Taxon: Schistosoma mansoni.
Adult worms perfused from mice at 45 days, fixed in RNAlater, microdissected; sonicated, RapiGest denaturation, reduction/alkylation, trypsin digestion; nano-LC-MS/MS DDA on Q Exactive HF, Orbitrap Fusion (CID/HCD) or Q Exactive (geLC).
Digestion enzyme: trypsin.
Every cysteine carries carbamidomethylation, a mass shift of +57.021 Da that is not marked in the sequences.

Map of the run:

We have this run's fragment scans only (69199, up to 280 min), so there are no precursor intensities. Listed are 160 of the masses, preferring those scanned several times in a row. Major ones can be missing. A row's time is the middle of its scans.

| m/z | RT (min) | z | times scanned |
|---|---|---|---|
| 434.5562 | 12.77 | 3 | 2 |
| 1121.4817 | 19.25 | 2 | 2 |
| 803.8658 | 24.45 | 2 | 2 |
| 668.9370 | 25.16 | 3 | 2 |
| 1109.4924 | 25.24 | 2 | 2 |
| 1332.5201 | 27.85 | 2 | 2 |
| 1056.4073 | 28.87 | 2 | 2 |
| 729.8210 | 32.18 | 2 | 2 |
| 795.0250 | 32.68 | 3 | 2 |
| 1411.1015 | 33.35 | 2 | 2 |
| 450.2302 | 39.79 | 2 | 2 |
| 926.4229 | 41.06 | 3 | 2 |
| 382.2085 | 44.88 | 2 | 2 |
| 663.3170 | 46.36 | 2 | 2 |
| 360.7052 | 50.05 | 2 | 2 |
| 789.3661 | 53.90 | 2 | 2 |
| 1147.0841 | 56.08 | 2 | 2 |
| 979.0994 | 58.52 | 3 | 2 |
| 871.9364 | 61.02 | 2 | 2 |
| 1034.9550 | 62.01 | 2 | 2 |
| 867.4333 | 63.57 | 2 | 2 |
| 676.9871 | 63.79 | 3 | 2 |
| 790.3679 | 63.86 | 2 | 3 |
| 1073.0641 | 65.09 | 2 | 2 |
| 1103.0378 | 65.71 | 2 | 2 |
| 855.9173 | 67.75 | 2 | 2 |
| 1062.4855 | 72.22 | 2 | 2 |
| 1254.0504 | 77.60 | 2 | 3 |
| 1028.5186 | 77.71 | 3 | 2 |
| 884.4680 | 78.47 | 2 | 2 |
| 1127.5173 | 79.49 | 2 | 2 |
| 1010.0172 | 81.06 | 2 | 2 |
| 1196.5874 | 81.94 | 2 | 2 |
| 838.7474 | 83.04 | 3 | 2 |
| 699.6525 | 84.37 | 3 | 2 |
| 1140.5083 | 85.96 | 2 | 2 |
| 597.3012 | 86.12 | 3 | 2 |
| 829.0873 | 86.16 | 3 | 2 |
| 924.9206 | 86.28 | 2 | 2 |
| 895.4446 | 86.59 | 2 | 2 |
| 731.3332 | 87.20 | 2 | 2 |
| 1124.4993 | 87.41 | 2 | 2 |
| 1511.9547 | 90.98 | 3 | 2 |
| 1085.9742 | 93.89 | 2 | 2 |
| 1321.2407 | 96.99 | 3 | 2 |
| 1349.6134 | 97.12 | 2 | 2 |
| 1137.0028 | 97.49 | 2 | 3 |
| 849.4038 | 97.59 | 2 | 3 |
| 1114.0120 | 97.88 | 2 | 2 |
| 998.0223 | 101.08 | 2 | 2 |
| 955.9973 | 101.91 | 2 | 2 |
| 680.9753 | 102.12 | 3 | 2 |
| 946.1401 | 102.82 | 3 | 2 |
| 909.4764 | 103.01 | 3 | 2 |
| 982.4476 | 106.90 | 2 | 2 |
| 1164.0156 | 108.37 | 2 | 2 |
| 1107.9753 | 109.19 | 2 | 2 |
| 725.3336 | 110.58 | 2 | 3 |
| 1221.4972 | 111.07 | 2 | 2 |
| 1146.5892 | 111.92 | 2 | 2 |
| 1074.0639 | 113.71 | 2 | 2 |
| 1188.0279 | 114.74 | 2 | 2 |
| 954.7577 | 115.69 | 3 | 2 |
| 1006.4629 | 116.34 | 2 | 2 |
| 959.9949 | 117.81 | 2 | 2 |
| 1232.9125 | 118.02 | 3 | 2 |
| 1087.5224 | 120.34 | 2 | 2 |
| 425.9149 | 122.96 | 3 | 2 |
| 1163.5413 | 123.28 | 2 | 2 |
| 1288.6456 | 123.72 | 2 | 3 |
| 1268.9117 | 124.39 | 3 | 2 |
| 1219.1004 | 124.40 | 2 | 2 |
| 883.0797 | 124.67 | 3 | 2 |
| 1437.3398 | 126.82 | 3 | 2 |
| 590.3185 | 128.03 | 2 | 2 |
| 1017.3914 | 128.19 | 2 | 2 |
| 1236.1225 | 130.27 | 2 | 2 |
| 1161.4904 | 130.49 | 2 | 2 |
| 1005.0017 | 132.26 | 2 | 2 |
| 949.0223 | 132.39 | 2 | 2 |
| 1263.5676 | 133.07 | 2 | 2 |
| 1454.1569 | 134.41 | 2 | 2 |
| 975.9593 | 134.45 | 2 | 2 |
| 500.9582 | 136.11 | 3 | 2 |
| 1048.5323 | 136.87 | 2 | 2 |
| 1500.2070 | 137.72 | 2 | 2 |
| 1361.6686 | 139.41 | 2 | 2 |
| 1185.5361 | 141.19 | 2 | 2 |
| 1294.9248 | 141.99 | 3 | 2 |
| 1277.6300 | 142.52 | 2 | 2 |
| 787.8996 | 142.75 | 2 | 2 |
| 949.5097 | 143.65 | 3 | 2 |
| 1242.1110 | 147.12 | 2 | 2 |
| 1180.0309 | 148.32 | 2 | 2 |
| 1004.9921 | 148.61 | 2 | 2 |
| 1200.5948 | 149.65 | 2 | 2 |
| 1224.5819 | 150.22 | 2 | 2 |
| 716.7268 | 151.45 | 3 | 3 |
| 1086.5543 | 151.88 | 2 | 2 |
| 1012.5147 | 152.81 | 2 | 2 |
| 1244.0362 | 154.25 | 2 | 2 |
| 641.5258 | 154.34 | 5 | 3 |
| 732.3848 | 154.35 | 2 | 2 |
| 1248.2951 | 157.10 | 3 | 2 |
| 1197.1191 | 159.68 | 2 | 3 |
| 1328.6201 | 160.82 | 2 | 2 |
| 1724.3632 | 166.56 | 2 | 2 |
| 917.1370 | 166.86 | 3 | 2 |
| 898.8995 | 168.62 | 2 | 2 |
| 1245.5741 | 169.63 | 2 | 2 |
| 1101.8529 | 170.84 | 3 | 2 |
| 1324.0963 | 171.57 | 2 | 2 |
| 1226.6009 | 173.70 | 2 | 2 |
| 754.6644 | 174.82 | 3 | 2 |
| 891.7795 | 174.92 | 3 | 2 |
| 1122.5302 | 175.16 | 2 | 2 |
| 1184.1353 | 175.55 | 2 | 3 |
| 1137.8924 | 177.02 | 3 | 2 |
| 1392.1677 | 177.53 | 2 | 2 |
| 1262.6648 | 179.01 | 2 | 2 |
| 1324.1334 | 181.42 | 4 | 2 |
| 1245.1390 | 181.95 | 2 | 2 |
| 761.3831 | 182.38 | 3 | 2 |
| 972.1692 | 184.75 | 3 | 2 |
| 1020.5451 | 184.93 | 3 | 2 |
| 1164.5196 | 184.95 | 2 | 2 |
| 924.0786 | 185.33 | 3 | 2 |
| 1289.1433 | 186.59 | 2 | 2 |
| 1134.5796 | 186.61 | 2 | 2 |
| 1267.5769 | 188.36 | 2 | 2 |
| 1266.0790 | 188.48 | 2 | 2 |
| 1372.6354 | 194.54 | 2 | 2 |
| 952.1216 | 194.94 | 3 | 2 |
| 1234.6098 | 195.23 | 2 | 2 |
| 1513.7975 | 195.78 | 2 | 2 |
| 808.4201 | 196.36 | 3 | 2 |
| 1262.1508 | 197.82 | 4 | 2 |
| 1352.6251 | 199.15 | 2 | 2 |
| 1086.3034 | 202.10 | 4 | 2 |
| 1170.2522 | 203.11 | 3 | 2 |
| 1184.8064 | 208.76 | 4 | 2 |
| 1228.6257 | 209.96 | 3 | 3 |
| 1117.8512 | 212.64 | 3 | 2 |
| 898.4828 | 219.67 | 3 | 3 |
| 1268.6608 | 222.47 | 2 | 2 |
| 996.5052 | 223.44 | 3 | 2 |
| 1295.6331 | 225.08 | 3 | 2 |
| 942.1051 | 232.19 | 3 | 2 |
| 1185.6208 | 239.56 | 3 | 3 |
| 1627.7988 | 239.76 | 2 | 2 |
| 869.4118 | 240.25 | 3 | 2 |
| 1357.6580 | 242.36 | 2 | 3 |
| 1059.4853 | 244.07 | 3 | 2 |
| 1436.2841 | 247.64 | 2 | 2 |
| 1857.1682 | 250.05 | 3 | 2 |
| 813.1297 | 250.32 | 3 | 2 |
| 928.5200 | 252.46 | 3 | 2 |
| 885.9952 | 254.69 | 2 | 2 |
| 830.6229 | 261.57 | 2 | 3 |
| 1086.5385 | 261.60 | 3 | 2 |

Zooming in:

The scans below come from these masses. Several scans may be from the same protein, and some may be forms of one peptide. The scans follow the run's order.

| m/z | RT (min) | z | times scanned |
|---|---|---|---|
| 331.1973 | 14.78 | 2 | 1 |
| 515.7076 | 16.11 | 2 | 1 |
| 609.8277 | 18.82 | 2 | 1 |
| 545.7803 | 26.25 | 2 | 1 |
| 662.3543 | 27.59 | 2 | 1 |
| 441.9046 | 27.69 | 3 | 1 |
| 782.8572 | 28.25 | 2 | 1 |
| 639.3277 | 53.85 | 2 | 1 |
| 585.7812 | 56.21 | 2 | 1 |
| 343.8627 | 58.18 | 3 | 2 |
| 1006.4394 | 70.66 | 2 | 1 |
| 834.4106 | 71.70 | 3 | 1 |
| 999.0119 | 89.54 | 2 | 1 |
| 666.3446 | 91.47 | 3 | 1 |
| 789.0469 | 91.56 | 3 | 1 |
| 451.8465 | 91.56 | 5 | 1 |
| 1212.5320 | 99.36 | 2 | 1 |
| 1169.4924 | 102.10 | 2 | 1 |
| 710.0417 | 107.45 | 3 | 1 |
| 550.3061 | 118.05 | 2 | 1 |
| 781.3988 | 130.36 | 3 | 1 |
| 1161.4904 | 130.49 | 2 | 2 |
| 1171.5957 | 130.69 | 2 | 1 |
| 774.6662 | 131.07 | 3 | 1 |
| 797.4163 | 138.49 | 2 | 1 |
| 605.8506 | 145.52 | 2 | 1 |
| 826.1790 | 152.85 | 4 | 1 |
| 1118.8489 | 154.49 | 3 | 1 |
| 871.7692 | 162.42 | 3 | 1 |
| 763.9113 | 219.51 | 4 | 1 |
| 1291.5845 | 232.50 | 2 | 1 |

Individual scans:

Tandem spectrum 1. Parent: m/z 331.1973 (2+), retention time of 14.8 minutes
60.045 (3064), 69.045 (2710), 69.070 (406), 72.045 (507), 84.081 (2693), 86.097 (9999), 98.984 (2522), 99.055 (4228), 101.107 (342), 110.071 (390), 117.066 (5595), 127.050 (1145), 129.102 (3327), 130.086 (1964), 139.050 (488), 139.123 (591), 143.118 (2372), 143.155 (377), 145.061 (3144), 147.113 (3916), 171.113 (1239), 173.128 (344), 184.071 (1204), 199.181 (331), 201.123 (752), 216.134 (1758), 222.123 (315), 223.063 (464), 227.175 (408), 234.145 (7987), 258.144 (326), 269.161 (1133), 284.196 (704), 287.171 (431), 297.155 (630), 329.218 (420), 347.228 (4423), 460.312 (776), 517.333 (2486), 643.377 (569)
Annotation: {"y1 +K": 147.113, "y2 +S": 234.145, "y3 +I": 347.228, "y4 +I": 460.312, "y5 +G": 517.333, "b2 +GS": 145.061, "y1-H2O": 129.102, "y1-NH3": 130.086, "y2-H2O": 216.134, "y3-H2O": 329.218, "b2-H2O": 127.050, "b3-H2O": 184.071, "b4-H2O": 297.155, "a2": 117.066, "internal GI-CO": 143.118, "internal GI": 171.113, "internal IS-CO": 173.128, "internal II-CO": 199.181, "internal IS": 201.123, "internal II": 227.175, "internal SGI": 258.144, "internal GII": 284.196, "Imm-S": 60.045, "Imm-K-NH3": 84.081, "Imm-L/I": 86.097, "Imm-K": 101.107}
First choice: GSGIISK, very high
From: Sm29 (Sm29, O96368)

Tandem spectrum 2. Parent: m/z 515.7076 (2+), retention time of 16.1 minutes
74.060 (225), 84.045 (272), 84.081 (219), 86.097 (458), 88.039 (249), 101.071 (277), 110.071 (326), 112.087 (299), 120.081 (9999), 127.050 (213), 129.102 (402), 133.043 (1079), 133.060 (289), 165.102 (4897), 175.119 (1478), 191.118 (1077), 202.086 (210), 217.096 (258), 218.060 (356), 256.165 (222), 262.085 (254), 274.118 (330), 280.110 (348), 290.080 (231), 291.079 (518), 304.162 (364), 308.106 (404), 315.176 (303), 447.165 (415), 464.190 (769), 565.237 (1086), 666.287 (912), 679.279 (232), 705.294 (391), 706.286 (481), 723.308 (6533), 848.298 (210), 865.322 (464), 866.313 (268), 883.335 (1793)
Annotation: {"y1 +R": 175.119, "y2 +E": 304.162, "y3 +C": 464.190, "y4 +T": 565.237, "y5 +T": 666.287, "y6 +G": 723.308, "y7 +C": 883.335, "b2 +FC": 308.106, "y3-NH3": 447.165, "y4-H2O++": 274.118, "y6-H2O": 705.294, "y6-NH3": 706.286, "y7-H2O": 865.322, "y7-NH3": 866.313, "a2": 280.110, "internal CG": 218.060, "internal TC": 262.085, "internal CE": 290.080, "Imm-T": 74.060, "Imm-E-H2O": 84.045, "Imm-R-NH3": 112.087, "Imm-F": 120.081, "Imm-C(cam)": 133.043}
First choice: FCGTTCER, very high
From: Sm29 (Sm29, O96368)

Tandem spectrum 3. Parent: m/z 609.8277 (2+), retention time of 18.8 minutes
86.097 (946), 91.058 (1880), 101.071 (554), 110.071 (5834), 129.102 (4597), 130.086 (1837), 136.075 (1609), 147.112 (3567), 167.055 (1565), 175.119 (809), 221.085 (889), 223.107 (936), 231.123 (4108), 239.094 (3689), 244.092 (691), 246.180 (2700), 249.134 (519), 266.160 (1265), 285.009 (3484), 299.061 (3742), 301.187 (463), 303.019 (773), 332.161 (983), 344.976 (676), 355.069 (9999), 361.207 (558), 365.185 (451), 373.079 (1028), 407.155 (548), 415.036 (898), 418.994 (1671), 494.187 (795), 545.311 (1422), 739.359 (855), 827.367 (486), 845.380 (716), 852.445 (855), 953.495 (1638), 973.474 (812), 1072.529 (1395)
Annotation: {"y1 +K": 147.112, "y2 +V": 246.180, "y3 +D": 361.207, "y6 +SYQ": 739.359, "y7 +L": 852.445, "y8 +T": 953.495, "b2 +KH": 266.160, "b8": 973.474, "b9 +V": 1072.529, "y1-H2O": 129.102, "y1-NH3": 130.086, "b2-NH3": 249.134, "internal YQD": 407.155, "internal SYQD": 494.187, "Imm-L/I": 86.097, "Imm-Q": 101.071, "Imm-H": 110.071, "Imm-Y": 136.075}
First choice: KHTLSYQDVK, very high
From: Succinate dehydrogenase [ubiquinone] flavoprotein subunit, mitochondrial (G4LY63)

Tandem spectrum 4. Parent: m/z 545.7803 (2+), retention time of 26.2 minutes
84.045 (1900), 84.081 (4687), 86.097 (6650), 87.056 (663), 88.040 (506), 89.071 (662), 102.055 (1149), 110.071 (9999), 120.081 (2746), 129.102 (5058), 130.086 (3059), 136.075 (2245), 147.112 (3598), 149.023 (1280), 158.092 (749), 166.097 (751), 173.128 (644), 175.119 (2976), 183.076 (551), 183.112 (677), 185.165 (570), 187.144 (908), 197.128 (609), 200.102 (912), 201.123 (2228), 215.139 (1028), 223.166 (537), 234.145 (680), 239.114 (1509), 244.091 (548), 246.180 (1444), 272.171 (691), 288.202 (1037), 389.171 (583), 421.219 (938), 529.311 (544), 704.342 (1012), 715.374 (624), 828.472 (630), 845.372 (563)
Compared with scan 3, the neutral mass is about 128.09 Da lighter. Shared peaks include that scan's y1 and y2. Moved by the same mass: that scan's b8 to 845.372 (b7 here).
Annotation: {"y1 +K": 147.112, "y2 +V": 246.180, "b2 +HT": 239.114, "b7": 845.372, "y1-H2O": 129.102, "y1-NH3": 130.086, "b4-H2O": 421.219, "internal LS-CO": 173.128, "internal LS-H2O": 183.112, "internal TL-CO": 187.144, "internal TL-H2O": 197.128, "internal LS": 201.123, "internal TL": 215.139, "internal QD": 244.091, "Imm-Q-NH3": 84.045, "Imm-K-NH3": 84.081, "Imm-L/I": 86.097, "Imm-D": 88.040, "Imm-H": 110.071, "Imm-Y": 136.075}
First choice: HTLSYQDVK, high
From: Succinate dehydrogenase [ubiquinone] flavoprotein subunit, mitochondrial (G4LY63)

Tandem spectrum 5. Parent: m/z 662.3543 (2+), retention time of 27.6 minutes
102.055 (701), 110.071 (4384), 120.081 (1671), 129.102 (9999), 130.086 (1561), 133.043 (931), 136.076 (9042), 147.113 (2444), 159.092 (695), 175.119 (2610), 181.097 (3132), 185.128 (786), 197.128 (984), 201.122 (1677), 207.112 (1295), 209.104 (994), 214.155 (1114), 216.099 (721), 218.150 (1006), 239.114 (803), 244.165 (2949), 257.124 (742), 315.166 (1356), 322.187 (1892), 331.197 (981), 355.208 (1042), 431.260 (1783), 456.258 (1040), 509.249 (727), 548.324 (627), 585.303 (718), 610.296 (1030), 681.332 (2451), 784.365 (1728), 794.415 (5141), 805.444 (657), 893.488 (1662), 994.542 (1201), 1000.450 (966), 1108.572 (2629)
Annotation: {"y1 +R": 175.119, "y5": 509.249, "y6 +T": 610.296, "y7 +A": 681.332, "y8 +L": 794.415, "y9 +V": 893.488, "y10 +T": 994.542, "y11 +N": 1108.572, "b6++": 322.187, "b10-H2O++": 456.258, "internal TGG": 216.099, "internal NTV": 315.166, "Imm-Y": 136.076}
First choice: SKNTVLATGGYGR, very high
From: Succinate dehydrogenase [ubiquinone] flavoprotein subunit, mitochondrial (G4LY63)

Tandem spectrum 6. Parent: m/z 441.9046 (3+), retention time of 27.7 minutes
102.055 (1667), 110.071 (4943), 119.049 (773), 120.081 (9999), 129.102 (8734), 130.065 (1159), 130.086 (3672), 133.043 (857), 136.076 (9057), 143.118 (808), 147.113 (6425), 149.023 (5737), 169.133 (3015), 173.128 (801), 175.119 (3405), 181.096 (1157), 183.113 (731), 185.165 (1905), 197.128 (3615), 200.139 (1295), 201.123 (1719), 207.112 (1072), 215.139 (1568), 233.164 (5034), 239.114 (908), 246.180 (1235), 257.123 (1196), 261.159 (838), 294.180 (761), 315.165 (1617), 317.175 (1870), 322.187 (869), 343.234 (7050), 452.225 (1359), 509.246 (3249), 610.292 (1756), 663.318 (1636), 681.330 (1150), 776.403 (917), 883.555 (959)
The same neutral mass as scan 5, at another charge and at about the same time. Shared peaks include that scan's y1, y5, y6 and y7.
Annotation: {"y1 +R": 175.119, "y4 +GYG": 452.225, "y5 +G": 509.246, "y6 +T": 610.292, "y7 +A": 681.330, "y7-H2O": 663.318, "y8-H2O": 776.403, "b4-H2O++": 207.112, "internal NTV": 315.165, "Imm-Y": 136.076}
First choice: SKNTVLATGGYGR, high
From: Succinate dehydrogenase [ubiquinone] flavoprotein subunit, mitochondrial (G4LY63)

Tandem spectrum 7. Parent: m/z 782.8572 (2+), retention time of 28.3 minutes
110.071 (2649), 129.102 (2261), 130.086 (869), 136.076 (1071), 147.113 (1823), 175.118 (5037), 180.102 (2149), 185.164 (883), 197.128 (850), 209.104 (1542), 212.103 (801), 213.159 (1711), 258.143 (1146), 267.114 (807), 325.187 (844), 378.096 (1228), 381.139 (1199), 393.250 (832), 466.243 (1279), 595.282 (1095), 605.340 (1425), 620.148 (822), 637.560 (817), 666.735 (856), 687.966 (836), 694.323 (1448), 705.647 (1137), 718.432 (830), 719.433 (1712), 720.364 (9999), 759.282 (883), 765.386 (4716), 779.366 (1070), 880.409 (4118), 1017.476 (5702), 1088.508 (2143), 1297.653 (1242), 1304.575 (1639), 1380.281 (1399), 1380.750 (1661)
Annotation: {"y1 +R": 175.118, "y3 +YQ": 466.243, "y4 +E": 595.282, "y6 +AV": 765.386, "y7 +D": 880.409, "y8 +H": 1017.476, "y9 +A": 1088.508, "y11 +SE": 1304.575, "b2-CH4SO": 197.128, "Imm-H": 110.071, "Imm-Y": 136.076}
First choice: IM(ox)SEAHDAVEYQR, very high
From: Snf7-related (G4VK08)

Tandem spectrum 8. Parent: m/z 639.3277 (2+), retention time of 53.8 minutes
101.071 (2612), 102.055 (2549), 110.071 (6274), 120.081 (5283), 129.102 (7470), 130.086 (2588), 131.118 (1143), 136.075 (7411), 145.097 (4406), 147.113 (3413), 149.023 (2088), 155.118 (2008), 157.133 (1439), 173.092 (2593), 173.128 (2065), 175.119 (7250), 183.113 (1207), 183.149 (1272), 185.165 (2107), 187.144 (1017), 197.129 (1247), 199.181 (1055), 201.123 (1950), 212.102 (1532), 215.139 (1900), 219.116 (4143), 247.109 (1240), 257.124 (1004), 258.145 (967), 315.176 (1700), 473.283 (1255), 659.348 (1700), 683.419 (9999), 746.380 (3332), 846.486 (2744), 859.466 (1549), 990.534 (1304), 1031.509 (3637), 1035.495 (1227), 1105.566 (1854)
Annotation: {"y1 +R": 175.119, "y4 +AQV": 473.283, "y6 +PI": 683.419, "y7 +Y": 846.486, "y9 +GS": 990.534, "y10 +N(deam)": 1105.566, "b2 +TA": 173.092, "a2": 145.097, "Imm-Q": 101.071, "Imm-Y": 136.075}
First choice: TAN(deam)GSYPIAQVR, very high
From: Succinate dehydrogenase [ubiquinone] flavoprotein subunit, mitochondrial (G4LY63)

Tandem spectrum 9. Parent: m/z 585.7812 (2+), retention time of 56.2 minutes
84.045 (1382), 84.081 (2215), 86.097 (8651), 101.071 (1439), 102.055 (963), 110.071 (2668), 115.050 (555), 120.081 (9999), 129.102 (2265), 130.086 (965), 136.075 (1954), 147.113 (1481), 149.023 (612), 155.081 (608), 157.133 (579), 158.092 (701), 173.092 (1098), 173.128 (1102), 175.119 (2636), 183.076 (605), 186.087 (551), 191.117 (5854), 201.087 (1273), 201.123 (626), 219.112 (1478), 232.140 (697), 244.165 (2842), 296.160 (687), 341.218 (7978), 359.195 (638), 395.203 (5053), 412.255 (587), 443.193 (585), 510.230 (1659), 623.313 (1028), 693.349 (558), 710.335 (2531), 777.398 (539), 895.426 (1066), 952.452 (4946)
Annotation: {"y1 +R": 175.119, "y2 +G": 232.140, "y3 +Y": 395.203, "y4 +D": 510.230, "y5 +I": 623.313, "y8 +GQS": 895.426, "y9 +G": 952.452, "b2 +AF": 219.112, "y1-NH3": 158.092, "a2": 191.117, "internal GG": 115.050, "internal SI-CO": 173.128, "internal GQ": 186.087, "internal SI": 201.123, "Imm-Q-NH3": 84.045, "Imm-L/I": 86.097, "Imm-Q": 101.071, "Imm-F": 120.081, "Imm-Y": 136.075}
First choice: AFGGQSIDYGR, very high
From: Succinate dehydrogenase [ubiquinone] flavoprotein subunit, mitochondrial (G4LY63)

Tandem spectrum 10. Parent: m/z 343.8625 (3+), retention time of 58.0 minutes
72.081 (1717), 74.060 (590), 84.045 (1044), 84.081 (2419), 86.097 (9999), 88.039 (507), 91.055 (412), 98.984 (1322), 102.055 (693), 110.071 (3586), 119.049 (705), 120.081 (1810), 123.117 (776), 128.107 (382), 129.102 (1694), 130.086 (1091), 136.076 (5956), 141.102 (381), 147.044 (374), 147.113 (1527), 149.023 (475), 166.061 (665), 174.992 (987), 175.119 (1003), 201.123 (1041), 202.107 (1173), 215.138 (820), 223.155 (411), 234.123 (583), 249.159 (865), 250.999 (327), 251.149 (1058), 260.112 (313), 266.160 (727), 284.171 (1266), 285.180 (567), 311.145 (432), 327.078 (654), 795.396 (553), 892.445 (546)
Annotation: {"y1 +K": 147.113, "y1++": 74.060, "y2 +H": 284.171, "y1-H2O": 129.102, "y1-NH3": 130.086, "y2-H2O": 266.160, "a2": 249.159, "internal IH-CO": 223.155, "internal IH": 251.149, "Imm-E-H2O": 84.045, "Imm-K-NH3": 84.081, "Imm-L/I": 86.097, "Imm-E": 102.055, "Imm-H": 110.071, "Imm-Y": 136.076}
First choice: YLENLIHK, high
From: Snf7-related (G4VK08)

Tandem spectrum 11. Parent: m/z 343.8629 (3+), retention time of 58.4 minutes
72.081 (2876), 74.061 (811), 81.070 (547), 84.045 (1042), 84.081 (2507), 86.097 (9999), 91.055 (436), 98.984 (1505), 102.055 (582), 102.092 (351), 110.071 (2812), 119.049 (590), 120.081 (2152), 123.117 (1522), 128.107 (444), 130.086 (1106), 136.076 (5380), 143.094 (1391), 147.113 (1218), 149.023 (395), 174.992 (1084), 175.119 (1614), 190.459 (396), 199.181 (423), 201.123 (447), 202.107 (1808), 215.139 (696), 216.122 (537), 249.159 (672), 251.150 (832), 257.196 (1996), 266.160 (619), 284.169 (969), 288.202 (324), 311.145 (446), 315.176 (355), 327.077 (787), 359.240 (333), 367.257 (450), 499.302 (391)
Same precursor as scan 10 and at about the same time. The peaks in common include that scan's y1, y1++ and y2.
Annotation: {"y1 +K": 147.113, "y1++": 74.061, "y2 +H": 284.169, "y1-NH3": 130.086, "y2-H2O": 266.160, "a2": 249.159, "internal IH": 251.150, "Imm-E-H2O": 84.045, "Imm-K-NH3": 84.081, "Imm-L/I": 86.097, "Imm-E": 102.055, "Imm-H": 110.071, "Imm-Y": 136.076}
First choice: YLENLIHK, low
From: Snf7-related (G4VK08), if the peptide is right

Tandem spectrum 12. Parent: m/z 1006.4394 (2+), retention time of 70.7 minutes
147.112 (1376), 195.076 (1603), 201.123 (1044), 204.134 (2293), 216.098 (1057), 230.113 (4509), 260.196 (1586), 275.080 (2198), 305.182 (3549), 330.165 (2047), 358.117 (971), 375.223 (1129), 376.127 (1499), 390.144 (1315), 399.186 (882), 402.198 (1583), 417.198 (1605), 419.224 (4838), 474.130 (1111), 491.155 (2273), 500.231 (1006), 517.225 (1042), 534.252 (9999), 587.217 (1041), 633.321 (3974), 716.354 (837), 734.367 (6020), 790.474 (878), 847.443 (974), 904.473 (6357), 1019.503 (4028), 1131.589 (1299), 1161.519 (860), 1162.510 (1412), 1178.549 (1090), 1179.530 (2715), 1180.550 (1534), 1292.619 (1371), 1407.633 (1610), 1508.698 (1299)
Annotation: {"y1 +K": 147.112, "y2 +G": 204.134, "y3 +T": 305.182, "y4 +N": 419.224, "y5 +D": 534.252, "y6 +V": 633.321, "y7 +T": 734.367, "y8 +L": 847.443, "y9 +G": 904.473, "y10 +N(deam)": 1019.503, "y11 +C": 1179.530, "y12 +L": 1292.619, "y13 +D": 1407.633, "y14 +T": 1508.698, "b2 +TQ": 230.113, "b3 +C": 390.144, "y4-NH3": 402.198, "y5-NH3": 517.225, "y7-H2O": 716.354, "y11-H2O": 1161.519, "y11-NH3": 1162.510, "b5-H2O": 587.217, "internal TV": 201.123, "internal NT": 216.098, "internal CN": 275.080, "internal TDL": 330.165, "internal CNT-H2O": 358.117, "internal CNT": 376.127, "internal CNTD": 491.155}
First choice: TQCNTDLCN(deam)GLTVDNTGK, very high
From: Sm29 (Sm29, O96368)

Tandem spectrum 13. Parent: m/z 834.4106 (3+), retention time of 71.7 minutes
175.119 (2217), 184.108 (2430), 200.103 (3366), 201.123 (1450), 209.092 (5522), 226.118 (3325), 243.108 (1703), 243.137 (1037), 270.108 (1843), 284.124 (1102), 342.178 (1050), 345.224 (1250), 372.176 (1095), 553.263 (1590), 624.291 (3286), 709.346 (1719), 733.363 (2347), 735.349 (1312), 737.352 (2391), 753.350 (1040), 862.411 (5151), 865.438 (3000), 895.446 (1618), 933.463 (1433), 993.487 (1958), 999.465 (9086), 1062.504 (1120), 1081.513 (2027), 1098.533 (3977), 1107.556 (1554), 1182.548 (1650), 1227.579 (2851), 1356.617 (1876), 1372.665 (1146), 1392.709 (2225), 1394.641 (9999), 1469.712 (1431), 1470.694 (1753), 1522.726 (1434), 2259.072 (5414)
Annotation: {"y4": 553.263, "y5 +A": 624.291, "y8 +ASI": 895.446, "y10 +GE": 1081.513, "y11 +T": 1182.548, "y13 +PD": 1394.641, "y14 +K": 1522.726, "y22": 2259.072, "b8": 737.352, "b11 +ELK": 1107.556, "y14-NH3++": 753.350, "b2-NH3": 226.118, "internal PGD": 270.108, "internal GPE": 284.124}
First choice: NKPGDAGPELKPDTGEASIANYEK, high
From: Succinate dehydrogenase [ubiquinone] flavoprotein subunit, mitochondrial (G4LY63)

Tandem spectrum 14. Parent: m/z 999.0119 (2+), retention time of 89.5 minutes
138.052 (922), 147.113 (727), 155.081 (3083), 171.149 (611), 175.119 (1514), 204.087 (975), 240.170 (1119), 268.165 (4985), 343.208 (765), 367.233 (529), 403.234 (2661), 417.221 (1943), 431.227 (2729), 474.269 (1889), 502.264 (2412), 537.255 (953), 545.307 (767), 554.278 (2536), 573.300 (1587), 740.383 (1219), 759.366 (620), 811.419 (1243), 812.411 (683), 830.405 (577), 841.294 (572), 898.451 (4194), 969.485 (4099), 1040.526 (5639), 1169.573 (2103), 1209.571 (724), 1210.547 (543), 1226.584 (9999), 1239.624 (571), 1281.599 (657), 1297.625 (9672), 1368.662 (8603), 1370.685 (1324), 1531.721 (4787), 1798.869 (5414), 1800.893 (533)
Annotation: {"y1 +R": 175.119, "y4 +GAN": 417.221, "y5 +H": 554.278, "y7 +SV": 740.383, "y8 +A": 811.419, "y9 +S": 898.451, "y10 +A": 969.485, "y11 +A": 1040.526, "y12 +E": 1169.573, "y13 +G": 1226.584, "y14 +A": 1297.625, "y15 +A": 1368.662, "y16 +Y": 1531.721, "y19 +PGL": 1798.869, "y5-NH3": 537.255, "y13-NH3": 1209.571, "b14-H2O": 1239.624, "a2": 171.149, "internal PG": 155.081, "internal PGL": 268.165, "internal VPGL": 367.233, "internal PGLY": 431.227, "internal PGLYA": 502.264, "internal PGLYAA": 573.300}
First choice: VVPGLYAAGEAASASVHGANR, very high
From: Succinate dehydrogenase [ubiquinone] flavoprotein subunit, mitochondrial (G4LY63)

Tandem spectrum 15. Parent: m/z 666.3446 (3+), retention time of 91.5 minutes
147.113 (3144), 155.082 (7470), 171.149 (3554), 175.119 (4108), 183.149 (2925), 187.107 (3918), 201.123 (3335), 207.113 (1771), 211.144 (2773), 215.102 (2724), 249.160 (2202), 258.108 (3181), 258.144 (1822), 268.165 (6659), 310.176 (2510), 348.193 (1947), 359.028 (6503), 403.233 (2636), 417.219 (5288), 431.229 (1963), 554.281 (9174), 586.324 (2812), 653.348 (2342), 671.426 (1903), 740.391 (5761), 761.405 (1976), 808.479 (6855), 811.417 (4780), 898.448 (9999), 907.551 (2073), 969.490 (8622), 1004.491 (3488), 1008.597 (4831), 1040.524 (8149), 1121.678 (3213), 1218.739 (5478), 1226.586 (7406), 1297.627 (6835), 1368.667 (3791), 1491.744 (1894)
The same neutral mass as scan 14, in a different charge state, but 2 min later. Recurring here: that scan's y5, y8, y9, y10, y11, y13, y14 and y15.
Annotation: {"y1 +R": 175.119, "y4 +GAN": 417.219, "y5 +H": 554.281, "y6 +V": 653.348, "y8 +AS": 811.417, "y9 +S": 898.448, "y10 +A": 969.490, "y11 +A": 1040.524, "y13 +GE": 1226.586, "y14 +A": 1297.627, "y15 +A": 1368.667, "a2": 171.149, "internal PG": 155.082, "internal SV": 187.107, "internal AGE": 258.108, "internal ASV": 258.144, "internal PGL": 268.165, "internal LYA": 348.193, "internal PGLY": 431.229}
First choice: VVPGLYAAGEAASASVHGANR, very high
From: Succinate dehydrogenase [ubiquinone] flavoprotein subunit, mitochondrial (G4LY63)

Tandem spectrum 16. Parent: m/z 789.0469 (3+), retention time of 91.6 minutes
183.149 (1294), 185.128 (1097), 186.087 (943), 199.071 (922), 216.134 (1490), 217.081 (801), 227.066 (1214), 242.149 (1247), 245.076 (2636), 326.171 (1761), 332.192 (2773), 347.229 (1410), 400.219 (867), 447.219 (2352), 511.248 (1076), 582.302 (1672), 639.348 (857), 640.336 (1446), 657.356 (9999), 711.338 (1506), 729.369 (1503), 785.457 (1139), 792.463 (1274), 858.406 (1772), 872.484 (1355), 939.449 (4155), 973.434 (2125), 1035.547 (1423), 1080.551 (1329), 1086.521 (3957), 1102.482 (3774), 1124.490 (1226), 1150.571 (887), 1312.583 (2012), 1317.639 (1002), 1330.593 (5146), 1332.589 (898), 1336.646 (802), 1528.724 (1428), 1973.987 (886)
Annotation: {"y3 +GQK": 332.192, "y4 +D": 447.219, "y6 +PI": 657.356, "y7 +K": 785.457, "y8 +S": 872.484, "y9 +Y": 1035.547, "y10 +D": 1150.571, "y17": 1973.987, "b2 +ED": 245.076, "b7": 858.406, "b8 +D": 973.434, "b9 +E": 1102.482, "b11 +LD": 1330.593, "y6-H2O": 639.348, "y6-NH3": 640.336, "b2-H2O": 227.066, "b11-H2O": 1312.583, "a2": 217.081, "internal GQ": 186.087, "internal SK": 216.134, "internal PID": 326.171, "internal PIDGQ": 511.248, "internal PNRVD": 582.302, "internal PNRVDE": 711.338}
First choice: EDFPNRVDELDYSKPIDGQK, very high
From: Succinate dehydrogenase [ubiquinone] flavoprotein subunit, mitochondrial (G4LY63)

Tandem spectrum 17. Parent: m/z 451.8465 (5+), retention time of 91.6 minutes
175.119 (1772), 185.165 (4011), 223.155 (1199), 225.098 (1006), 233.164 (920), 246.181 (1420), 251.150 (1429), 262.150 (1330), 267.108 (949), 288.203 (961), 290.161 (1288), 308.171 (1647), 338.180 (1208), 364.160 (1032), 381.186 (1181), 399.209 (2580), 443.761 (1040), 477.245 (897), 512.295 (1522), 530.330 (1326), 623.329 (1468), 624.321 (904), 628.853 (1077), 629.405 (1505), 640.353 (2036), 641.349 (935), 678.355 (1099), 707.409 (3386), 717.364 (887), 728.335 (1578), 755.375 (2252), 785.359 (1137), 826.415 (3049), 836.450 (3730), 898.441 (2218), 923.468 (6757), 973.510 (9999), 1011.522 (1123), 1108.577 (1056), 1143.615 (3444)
Annotation: {"y1 +R": 175.119, "y2 +S": 262.150, "y3 +H": 399.209, "y4 +L": 512.295, "y5 +Q": 640.353, "y6 +D": 755.375, "y7 +A": 826.415, "y8 +P": 923.468, "b3 +KDH": 381.186, "b5 +IF": 641.349, "y12-H2O++": 678.355, "b3-NH3": 364.160, "b4-NH3": 477.245, "b5-H2O": 623.329, "b5-NH3": 624.321, "internal LSH": 338.180}
First choice: KDHIFLQLSHLPADQLHSR, very high
From: Succinate dehydrogenase [ubiquinone] flavoprotein subunit, mitochondrial (G4LY63)
Probably mixed in: VIGIHEGFSGLVK/3 at m/z 452.59, with y2 246.181, y7 707.409, y8 836.450, y9 973.510, y11 1143.615

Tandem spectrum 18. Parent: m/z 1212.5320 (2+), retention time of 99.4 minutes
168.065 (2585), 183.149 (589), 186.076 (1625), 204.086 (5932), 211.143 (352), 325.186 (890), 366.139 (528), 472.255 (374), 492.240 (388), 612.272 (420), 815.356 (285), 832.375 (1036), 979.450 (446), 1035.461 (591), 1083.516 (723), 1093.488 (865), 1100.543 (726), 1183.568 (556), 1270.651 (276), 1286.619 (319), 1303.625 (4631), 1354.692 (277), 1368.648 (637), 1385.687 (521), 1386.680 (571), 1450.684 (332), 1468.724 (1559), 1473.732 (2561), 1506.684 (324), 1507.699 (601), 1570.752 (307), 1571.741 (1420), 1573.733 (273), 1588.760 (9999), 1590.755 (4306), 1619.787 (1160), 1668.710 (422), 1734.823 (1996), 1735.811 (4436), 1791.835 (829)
Annotation: none
First choice: unidentified

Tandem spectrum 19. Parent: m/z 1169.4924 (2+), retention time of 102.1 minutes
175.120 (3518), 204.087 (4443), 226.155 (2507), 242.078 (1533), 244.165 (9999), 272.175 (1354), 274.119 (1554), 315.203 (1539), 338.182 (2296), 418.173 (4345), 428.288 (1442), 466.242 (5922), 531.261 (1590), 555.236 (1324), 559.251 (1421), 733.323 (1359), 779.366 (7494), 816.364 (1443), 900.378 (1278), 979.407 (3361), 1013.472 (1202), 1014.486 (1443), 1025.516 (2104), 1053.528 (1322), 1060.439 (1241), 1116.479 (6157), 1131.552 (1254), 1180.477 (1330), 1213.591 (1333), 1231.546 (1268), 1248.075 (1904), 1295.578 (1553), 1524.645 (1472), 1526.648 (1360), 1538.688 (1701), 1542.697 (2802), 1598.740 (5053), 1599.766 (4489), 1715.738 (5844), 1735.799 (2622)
Annotation: {"y2 +PK": 244.165, "y3 +A": 315.203, "y6 +CEE": 733.323, "y9 +HYM(ox)": 1180.477, "b5": 559.251, "b12": 1295.578, "y2-H2O": 226.155, "y9-CH4SO": 1116.479, "y15-CH4SO": 1715.738, "b3-H2O": 242.078, "a5": 531.261}
First choice: GSDWLGDQDAIHYM(ox)CEEAPK, high
From: Succinate dehydrogenase [ubiquinone] flavoprotein subunit, mitochondrial (G4LY63)

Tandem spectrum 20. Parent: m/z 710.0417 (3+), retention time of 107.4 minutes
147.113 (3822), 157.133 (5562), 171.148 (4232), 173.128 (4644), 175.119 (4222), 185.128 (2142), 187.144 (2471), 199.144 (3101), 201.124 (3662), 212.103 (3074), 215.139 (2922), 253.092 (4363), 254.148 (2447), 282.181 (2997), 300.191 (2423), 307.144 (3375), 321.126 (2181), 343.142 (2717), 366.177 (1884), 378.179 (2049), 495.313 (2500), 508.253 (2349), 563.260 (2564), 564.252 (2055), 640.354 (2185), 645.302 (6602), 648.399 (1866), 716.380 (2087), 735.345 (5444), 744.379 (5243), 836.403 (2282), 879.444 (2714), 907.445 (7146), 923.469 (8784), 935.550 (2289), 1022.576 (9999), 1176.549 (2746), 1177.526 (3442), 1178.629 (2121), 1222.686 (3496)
Annotation: {"y1 +R": 175.119, "y5": 640.354, "y8 +PAD": 923.469, "b2 +DH": 253.092, "b3 +I": 366.177, "b13++": 744.379}
First choice: DHIFLQLSHLPADQLHSR picked at isotope +1, moderate
From: Succinate dehydrogenase [ubiquinone] flavoprotein subunit, mitochondrial (G4LY63), if the peptide is right

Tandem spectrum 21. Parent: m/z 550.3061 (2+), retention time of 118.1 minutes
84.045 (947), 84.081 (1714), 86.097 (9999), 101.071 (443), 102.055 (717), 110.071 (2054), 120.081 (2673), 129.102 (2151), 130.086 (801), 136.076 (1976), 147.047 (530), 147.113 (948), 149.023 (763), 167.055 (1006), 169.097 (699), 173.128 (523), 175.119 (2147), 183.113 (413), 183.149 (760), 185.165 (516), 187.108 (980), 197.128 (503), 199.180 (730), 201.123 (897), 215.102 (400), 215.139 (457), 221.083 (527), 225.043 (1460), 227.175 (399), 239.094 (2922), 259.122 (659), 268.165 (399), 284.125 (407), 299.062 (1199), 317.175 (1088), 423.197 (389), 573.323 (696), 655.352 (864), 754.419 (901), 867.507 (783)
Annotation: {"y1 +K": 147.113, "y5": 573.323, "y1-H2O": 129.102, "y1-NH3": 130.086, "Imm-K-NH3": 84.081, "Imm-L/I": 86.097}
First choice: INWLPLDTK, moderate
From: Putative 60s ribosomal protein L7a (A0A3Q0KV62), if the peptide is right

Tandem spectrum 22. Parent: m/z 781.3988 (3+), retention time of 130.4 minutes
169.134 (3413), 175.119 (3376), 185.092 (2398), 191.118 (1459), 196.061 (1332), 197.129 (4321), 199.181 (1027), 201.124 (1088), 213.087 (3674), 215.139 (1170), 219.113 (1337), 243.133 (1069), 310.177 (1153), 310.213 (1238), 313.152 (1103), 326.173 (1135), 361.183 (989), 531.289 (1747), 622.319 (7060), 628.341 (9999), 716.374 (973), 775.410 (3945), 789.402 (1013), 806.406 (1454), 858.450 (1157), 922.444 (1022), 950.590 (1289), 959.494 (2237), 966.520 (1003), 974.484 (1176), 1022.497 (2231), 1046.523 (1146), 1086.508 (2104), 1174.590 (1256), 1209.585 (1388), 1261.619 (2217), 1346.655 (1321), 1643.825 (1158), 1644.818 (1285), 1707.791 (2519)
Annotation: {"y2 +YK": 310.177, "y5 +PTN": 622.319, "b2 +DP": 213.087, "b3 +I": 326.173, "y10-CH4SO": 1046.523, "y11-CH4SO": 1209.585, "y12-CH4SO": 1346.655, "y15-CH4SO": 1643.825, "a2": 185.092, "internal IPV": 310.213, "internal PTN": 313.152, "y15-CH4SO 13C": 1644.818}
First choice: DPIPVLPTVHYNM(ox)GGIPTNYK, high
From: Succinate dehydrogenase [ubiquinone] flavoprotein subunit, mitochondrial (G4LY63)

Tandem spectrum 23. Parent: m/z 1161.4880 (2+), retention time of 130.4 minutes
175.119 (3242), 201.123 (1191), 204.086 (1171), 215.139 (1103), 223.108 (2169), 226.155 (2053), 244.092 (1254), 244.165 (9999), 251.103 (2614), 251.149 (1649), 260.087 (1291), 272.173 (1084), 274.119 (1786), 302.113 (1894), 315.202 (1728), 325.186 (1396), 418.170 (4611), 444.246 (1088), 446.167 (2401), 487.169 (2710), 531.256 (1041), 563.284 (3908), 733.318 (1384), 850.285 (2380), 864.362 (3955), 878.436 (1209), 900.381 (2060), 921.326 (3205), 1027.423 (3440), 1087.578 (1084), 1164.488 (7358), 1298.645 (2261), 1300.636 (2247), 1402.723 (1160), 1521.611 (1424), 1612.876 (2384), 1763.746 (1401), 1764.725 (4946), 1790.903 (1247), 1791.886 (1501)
Relative to scan 19, this peptide measures about 16.01 Da lighter. The peaks in common include that scan's y2, y3 and y6. Shifted by that mass: that scan's y9 to 1164.488.
Annotation: {"y2 +PK": 244.165, "y3 +A": 315.202, "y4 +E": 444.246, "y6 +CE": 733.318, "y7 +M": 864.362, "y8 +Y": 1027.423, "y9 +H": 1164.488, "y15": 1763.746, "b3 +GSD": 260.087, "b4 +W": 446.167, "y2-H2O": 226.155, "a4": 418.170}
First choice: GSDWLGDQDAIHYMCEEAPK, very high
From: Succinate dehydrogenase [ubiquinone] flavoprotein subunit, mitochondrial (G4LY63)

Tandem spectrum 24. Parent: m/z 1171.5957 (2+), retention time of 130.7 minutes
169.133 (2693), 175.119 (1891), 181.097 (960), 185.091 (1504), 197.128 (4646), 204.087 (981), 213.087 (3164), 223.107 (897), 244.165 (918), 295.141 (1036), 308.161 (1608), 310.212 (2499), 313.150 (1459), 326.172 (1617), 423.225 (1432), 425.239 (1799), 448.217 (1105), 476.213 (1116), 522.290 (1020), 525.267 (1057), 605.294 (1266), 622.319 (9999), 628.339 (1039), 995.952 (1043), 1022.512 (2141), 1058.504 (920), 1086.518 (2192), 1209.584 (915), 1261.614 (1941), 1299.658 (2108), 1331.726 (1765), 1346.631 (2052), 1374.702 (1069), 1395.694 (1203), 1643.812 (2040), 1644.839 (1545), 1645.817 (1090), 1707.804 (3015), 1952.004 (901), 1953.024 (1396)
The same neutral mass as scan 22, at another charge and at about the same time. Shared peaks include scan 22's b2, b3 and y5.
Annotation: {"y4": 525.267, "y5 +P": 622.319, "y15": 1707.804, "b2 +DP": 213.087, "b3 +I": 326.172, "b4 +P": 423.225, "b5 +V": 522.290, "y5-NH3": 605.294, "y11-CH4SO": 1209.584, "y15-CH4SO": 1643.812, "y18-CH4SO": 1953.024, "b3-H2O": 308.161, "a2": 185.091, "internal PTN-H2O": 295.141, "internal IPV": 310.212, "internal PTN": 313.150, "internal PTNY": 476.213}
First choice: DPIPVLPTVHYNM(ox)GGIPTNYK, high
From: Succinate dehydrogenase [ubiquinone] flavoprotein subunit, mitochondrial (G4LY63)

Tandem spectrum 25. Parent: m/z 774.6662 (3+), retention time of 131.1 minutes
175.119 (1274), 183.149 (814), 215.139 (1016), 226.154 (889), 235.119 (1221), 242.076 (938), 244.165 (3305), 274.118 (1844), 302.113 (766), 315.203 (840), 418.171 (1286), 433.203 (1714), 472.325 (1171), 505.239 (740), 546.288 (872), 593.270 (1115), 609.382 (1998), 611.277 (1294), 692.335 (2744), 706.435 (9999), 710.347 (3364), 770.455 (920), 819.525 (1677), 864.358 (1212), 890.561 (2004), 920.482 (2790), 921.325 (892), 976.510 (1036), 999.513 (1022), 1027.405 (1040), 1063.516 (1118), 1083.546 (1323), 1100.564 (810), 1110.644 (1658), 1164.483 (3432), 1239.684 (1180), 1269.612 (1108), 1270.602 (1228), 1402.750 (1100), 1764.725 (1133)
Same neutral mass as scan 23, in a different charge state. Recurring here: that scan's y2, y3, y7 and y9.
Annotation: {"y2 +PK": 244.165, "y3 +A": 315.203, "y7": 864.358, "y9 +HY": 1164.483, "y2-H2O": 226.154, "b3-H2O": 242.076}
First choice: GSDWLGDQDAIHYMCEEAPK, high
From: Succinate dehydrogenase [ubiquinone] flavoprotein subunit, mitochondrial (G4LY63)

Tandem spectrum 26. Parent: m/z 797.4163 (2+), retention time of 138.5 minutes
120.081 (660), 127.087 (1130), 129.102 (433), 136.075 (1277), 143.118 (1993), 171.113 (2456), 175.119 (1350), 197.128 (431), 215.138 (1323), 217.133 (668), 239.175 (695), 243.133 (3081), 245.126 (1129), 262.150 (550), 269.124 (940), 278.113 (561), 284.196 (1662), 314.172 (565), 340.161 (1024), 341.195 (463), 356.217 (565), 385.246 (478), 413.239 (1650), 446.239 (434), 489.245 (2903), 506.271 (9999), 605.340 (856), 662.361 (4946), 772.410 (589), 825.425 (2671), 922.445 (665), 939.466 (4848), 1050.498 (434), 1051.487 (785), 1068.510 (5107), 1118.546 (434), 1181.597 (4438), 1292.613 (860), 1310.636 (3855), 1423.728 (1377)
Annotation: {"y1 +R": 175.119, "y2 +S": 262.150, "y4 +PF": 506.271, "y5 +V": 605.340, "y6 +G": 662.361, "y7 +Y": 825.425, "y8 +N": 939.466, "y9 +E": 1068.510, "y10 +L": 1181.597, "y11 +E": 1310.636, "y12 +I": 1423.728, "b2 +AV": 171.113, "b3 +I": 284.196, "b4 +E": 413.239, "y2-NH3": 245.126, "y4-NH3": 489.245, "y8-NH3": 922.445, "y9-H2O": 1050.498, "y9-NH3": 1051.487, "a2": 143.118, "a4": 385.246, "internal VP": 197.128, "internal IE-CO": 215.138, "internal IE": 243.133, "internal NY": 278.113, "internal IEL": 356.217, "Imm-F": 120.081, "Imm-Y": 136.075}
First choice: AVIELENYGVPFSR, very high
From: Succinate dehydrogenase [ubiquinone] flavoprotein subunit, mitochondrial (G4LY63)

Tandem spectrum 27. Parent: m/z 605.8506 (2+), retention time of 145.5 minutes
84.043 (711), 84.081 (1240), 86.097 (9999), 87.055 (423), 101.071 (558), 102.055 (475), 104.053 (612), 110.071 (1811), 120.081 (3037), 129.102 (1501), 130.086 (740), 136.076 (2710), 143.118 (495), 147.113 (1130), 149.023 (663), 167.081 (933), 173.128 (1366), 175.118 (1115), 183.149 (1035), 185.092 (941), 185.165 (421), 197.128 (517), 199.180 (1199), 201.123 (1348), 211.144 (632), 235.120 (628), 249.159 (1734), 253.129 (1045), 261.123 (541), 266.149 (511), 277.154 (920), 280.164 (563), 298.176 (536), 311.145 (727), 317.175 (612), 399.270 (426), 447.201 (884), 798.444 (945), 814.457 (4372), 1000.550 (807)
Annotation: {"y1 +R": 175.118, "y7": 814.457, "y9 +SV": 1000.550, "b2 +IP": 211.144, "b3 +S": 298.176, "b3-H2O": 280.164, "a2": 183.149, "internal PS-H2O": 167.081, "internal PS": 185.092, "internal VP": 197.128, "Imm-L/I": 86.097, "Imm-N": 87.055, "Imm-F": 120.081}
First choice: IPSVPIANPFR, high
From: Sm29 (Sm29, O96368)

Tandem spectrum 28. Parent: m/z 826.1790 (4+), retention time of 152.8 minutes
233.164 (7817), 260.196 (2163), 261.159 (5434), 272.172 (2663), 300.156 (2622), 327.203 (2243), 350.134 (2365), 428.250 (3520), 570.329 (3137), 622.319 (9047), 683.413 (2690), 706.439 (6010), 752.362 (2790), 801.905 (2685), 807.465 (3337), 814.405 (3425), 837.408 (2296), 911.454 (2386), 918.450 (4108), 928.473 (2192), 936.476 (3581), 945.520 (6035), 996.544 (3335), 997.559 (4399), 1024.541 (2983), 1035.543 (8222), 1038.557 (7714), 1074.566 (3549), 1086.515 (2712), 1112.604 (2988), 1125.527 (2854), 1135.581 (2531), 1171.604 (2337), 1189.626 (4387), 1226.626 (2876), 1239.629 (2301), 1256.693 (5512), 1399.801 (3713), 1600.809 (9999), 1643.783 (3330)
Annotation: {"y5": 622.319, "y16++": 911.454, "b2 +IF": 261.159, "b10": 1074.566, "b11 +P": 1171.604, "a2": 233.164}
First choice: IFAGVDVTRDPIPVLPTVHYN(deam)M(ox)GGIPTNYK, very low; IFAGVDVTRDPIPVLPTVHYNM(ox)GGIPTNYK picked at isotope +1, very low
Deamidation and a 13C precursor both add about 1 Da.
From: Succinate dehydrogenase [ubiquinone] flavoprotein subunit, mitochondrial (G4LY63), if the peptide is right

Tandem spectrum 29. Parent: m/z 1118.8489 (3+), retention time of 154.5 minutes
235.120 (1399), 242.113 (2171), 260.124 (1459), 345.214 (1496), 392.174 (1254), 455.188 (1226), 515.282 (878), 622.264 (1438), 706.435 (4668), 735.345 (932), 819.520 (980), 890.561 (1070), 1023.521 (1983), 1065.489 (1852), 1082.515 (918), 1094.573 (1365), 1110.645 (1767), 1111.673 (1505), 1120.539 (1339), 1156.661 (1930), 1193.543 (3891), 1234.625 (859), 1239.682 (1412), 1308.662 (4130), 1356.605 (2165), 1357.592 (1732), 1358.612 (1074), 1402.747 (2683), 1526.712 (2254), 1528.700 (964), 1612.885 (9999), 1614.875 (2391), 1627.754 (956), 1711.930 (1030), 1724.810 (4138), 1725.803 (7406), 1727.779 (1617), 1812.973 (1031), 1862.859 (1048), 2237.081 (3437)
Annotation: {"y3 +GCR": 392.174, "y5 +TE": 622.264, "y6 +I": 735.345, "y9 +GCL": 1065.489, "y11 +GA": 1193.543, "y12 +Y": 1356.605, "y14 +GI": 1526.712, "y15 +T": 1627.754, "y16 +P": 1724.810, "b15": 1727.779, "internal PNQD": 455.188, "y16 13C": 1725.803}
First choice: AGLPNQDM(ox)EFVQFHPTGIYGAGCLITEGCR, high
From: Succinate dehydrogenase [ubiquinone] flavoprotein subunit, mitochondrial (G4LY63)

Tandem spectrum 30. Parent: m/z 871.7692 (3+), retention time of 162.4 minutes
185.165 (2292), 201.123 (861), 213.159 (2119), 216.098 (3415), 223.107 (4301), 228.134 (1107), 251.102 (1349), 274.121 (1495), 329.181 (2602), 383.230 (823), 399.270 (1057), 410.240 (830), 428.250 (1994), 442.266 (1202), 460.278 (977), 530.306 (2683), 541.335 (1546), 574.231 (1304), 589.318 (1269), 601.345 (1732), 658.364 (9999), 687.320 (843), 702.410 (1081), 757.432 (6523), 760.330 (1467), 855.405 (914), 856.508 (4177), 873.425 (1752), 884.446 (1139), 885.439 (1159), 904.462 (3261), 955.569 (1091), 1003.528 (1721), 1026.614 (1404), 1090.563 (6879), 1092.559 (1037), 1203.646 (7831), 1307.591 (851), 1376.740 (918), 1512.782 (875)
Annotation: {"y6": 530.306, "y7 +A": 601.345, "y8 +G": 658.364, "y9 +V": 757.432, "y10 +V": 856.508, "y11 +V": 955.569, "y12 +A": 1026.614, "y16": 1512.782, "b2 +SY": 251.102, "b7": 760.330, "b8-H2O": 855.405, "b12-H2O": 1307.591, "a2": 223.107, "internal VGA": 228.134}
First choice: SYTSGYTIIDHSFDAVVVGAGGAGLR, high
From: Succinate dehydrogenase [ubiquinone] flavoprotein subunit, mitochondrial (G4LY63)

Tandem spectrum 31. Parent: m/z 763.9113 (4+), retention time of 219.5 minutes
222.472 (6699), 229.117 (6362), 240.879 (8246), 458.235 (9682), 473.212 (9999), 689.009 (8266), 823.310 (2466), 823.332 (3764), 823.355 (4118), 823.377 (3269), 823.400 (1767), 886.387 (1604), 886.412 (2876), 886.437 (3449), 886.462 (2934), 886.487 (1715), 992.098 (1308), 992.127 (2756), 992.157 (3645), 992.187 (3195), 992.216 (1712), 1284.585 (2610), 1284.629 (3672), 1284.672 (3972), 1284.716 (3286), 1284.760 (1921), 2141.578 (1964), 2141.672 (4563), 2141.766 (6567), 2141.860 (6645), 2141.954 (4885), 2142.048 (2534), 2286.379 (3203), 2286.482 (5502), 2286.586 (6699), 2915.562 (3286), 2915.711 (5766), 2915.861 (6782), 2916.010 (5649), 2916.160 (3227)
Annotation: none
First choice: unassigned

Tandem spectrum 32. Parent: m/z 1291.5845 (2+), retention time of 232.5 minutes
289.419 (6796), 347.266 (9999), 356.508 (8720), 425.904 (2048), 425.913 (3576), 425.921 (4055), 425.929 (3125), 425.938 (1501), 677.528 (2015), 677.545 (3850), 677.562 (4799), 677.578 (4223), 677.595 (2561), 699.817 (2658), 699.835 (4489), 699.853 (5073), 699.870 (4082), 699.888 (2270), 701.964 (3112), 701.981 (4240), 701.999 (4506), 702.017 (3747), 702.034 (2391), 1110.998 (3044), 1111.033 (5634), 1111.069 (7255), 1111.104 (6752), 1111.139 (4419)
Annotation: none
First choice: none found

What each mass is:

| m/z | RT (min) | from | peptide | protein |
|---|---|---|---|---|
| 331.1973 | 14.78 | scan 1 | GSGIISK | Sm29 |
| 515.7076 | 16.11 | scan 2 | FCGTTCER | Sm29 |
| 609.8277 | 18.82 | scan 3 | KHTLSYQDVK | Succinate dehydrogenase [ubiquinone] flavoprotein subunit, mitochondrial (G4LY63) |
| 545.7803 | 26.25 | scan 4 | HTLSYQDVK | Succinate dehydrogenase [ubiquinone] flavoprotein subunit, mitochondrial (G4LY63) |
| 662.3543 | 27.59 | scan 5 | SKNTVLATGGYGR | Succinate dehydrogenase [ubiquinone] flavoprotein subunit, mitochondrial (G4LY63) |
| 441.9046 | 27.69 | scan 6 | SKNTVLATGGYGR | Succinate dehydrogenase [ubiquinone] flavoprotein subunit, mitochondrial (G4LY63) |
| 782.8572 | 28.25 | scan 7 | IM(ox)SEAHDAVEYQR | Snf7-related (G4VK08) |
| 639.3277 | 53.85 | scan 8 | TAN(deam)GSYPIAQVR | Succinate dehydrogenase [ubiquinone] flavoprotein subunit, mitochondrial (G4LY63) |
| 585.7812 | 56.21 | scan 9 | AFGGQSIDYGR | Succinate dehydrogenase [ubiquinone] flavoprotein subunit, mitochondrial (G4LY63) |
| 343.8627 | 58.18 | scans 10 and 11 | YLENLIHK | Snf7-related (G4VK08) |
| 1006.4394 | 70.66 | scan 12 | TQCNTDLCN(deam)GLTVDNTGK | Sm29 |
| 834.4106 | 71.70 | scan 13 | NKPGDAGPELKPDTGEASIANYEK | Succinate dehydrogenase [ubiquinone] flavoprotein subunit, mitochondrial (G4LY63) |
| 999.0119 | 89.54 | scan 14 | VVPGLYAAGEAASASVHGANR | Succinate dehydrogenase [ubiquinone] flavoprotein subunit, mitochondrial (G4LY63) |
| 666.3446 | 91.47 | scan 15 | VVPGLYAAGEAASASVHGANR | Succinate dehydrogenase [ubiquinone] flavoprotein subunit, mitochondrial (G4LY63) |
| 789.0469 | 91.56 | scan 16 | EDFPNRVDELDYSKPIDGQK | Succinate dehydrogenase [ubiquinone] flavoprotein subunit, mitochondrial (G4LY63) |
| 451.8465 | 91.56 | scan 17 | KDHIFLQLSHLPADQLHSR | Succinate dehydrogenase [ubiquinone] flavoprotein subunit, mitochondrial (G4LY63) |
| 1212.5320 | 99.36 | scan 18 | unknown | - |
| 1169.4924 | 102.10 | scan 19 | GSDWLGDQDAIHYM(ox)CEEAPK | Succinate dehydrogenase [ubiquinone] flavoprotein subunit, mitochondrial (G4LY63) |
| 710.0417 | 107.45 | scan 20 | DHIFLQLSHLPADQLHSR picked at isotope +1 (uncertain) | Succinate dehydrogenase [ubiquinone] flavoprotein subunit, mitochondrial (G4LY63), if the peptide is right |
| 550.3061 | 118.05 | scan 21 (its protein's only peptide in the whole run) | INWLPLDTK (uncertain) | Putative 60s ribosomal protein L7a (A0A3Q0KV62), if the peptide is right (rests on one peptide) |
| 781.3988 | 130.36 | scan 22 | DPIPVLPTVHYNM(ox)GGIPTNYK | Succinate dehydrogenase [ubiquinone] flavoprotein subunit, mitochondrial (G4LY63) |
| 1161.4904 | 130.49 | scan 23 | GSDWLGDQDAIHYMCEEAPK | Succinate dehydrogenase [ubiquinone] flavoprotein subunit, mitochondrial (G4LY63) |
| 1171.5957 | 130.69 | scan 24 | DPIPVLPTVHYNM(ox)GGIPTNYK | Succinate dehydrogenase [ubiquinone] flavoprotein subunit, mitochondrial (G4LY63) |
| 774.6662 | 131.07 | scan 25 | GSDWLGDQDAIHYMCEEAPK | Succinate dehydrogenase [ubiquinone] flavoprotein subunit, mitochondrial (G4LY63) |
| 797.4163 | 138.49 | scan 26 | AVIELENYGVPFSR | Succinate dehydrogenase [ubiquinone] flavoprotein subunit, mitochondrial (G4LY63) |
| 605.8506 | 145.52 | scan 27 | IPSVPIANPFR | Sm29 |
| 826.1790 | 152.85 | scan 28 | IFAGVDVTRDPIPVLPTVHYN(deam)M(ox)GGIPTNYK (only a guess) | Succinate dehydrogenase [ubiquinone] flavoprotein subunit, mitochondrial (G4LY63), if the peptide is right |
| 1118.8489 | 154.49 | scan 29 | AGLPNQDM(ox)EFVQFHPTGIYGAGCLITEGCR | Succinate dehydrogenase [ubiquinone] flavoprotein subunit, mitochondrial (G4LY63) |
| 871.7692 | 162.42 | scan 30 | SYTSGYTIIDHSFDAVVVGAGGAGLR | Succinate dehydrogenase [ubiquinone] flavoprotein subunit, mitochondrial (G4LY63) |
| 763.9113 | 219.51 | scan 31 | unknown | - |
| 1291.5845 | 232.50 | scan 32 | unknown | - |

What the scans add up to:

- Scans 1, 2, 12 and 27: 4 peptides of Sm29 (Sm29, O96368). These scans cover residues 81-109 and 135-149 of its 191 residues.
- Scans 3, 4, 5, 6, 8, 9, 13, 14, 15, 16, 17, 19, 22, 23, 24, 25, 26, 29 and 30: 14 peptides of Succinate dehydrogenase [ubiquinone] flavoprotein subunit, mitochondrial (G4LY63). These scans cover residues 33-58, 112-145, 155-165, 232-244, 266-295, 344-362, 381-401, 416-436, 460-483, 486-497, 581-600 and 610-619 of its 650 residues. Scans 20 and 28 may belong here too.
- Scans 7 and 10: 2 peptides of Snf7-related (G4VK08). These scans cover residues 70-77 and 127-139 of its 205 residues. Scan 11 may belong here too.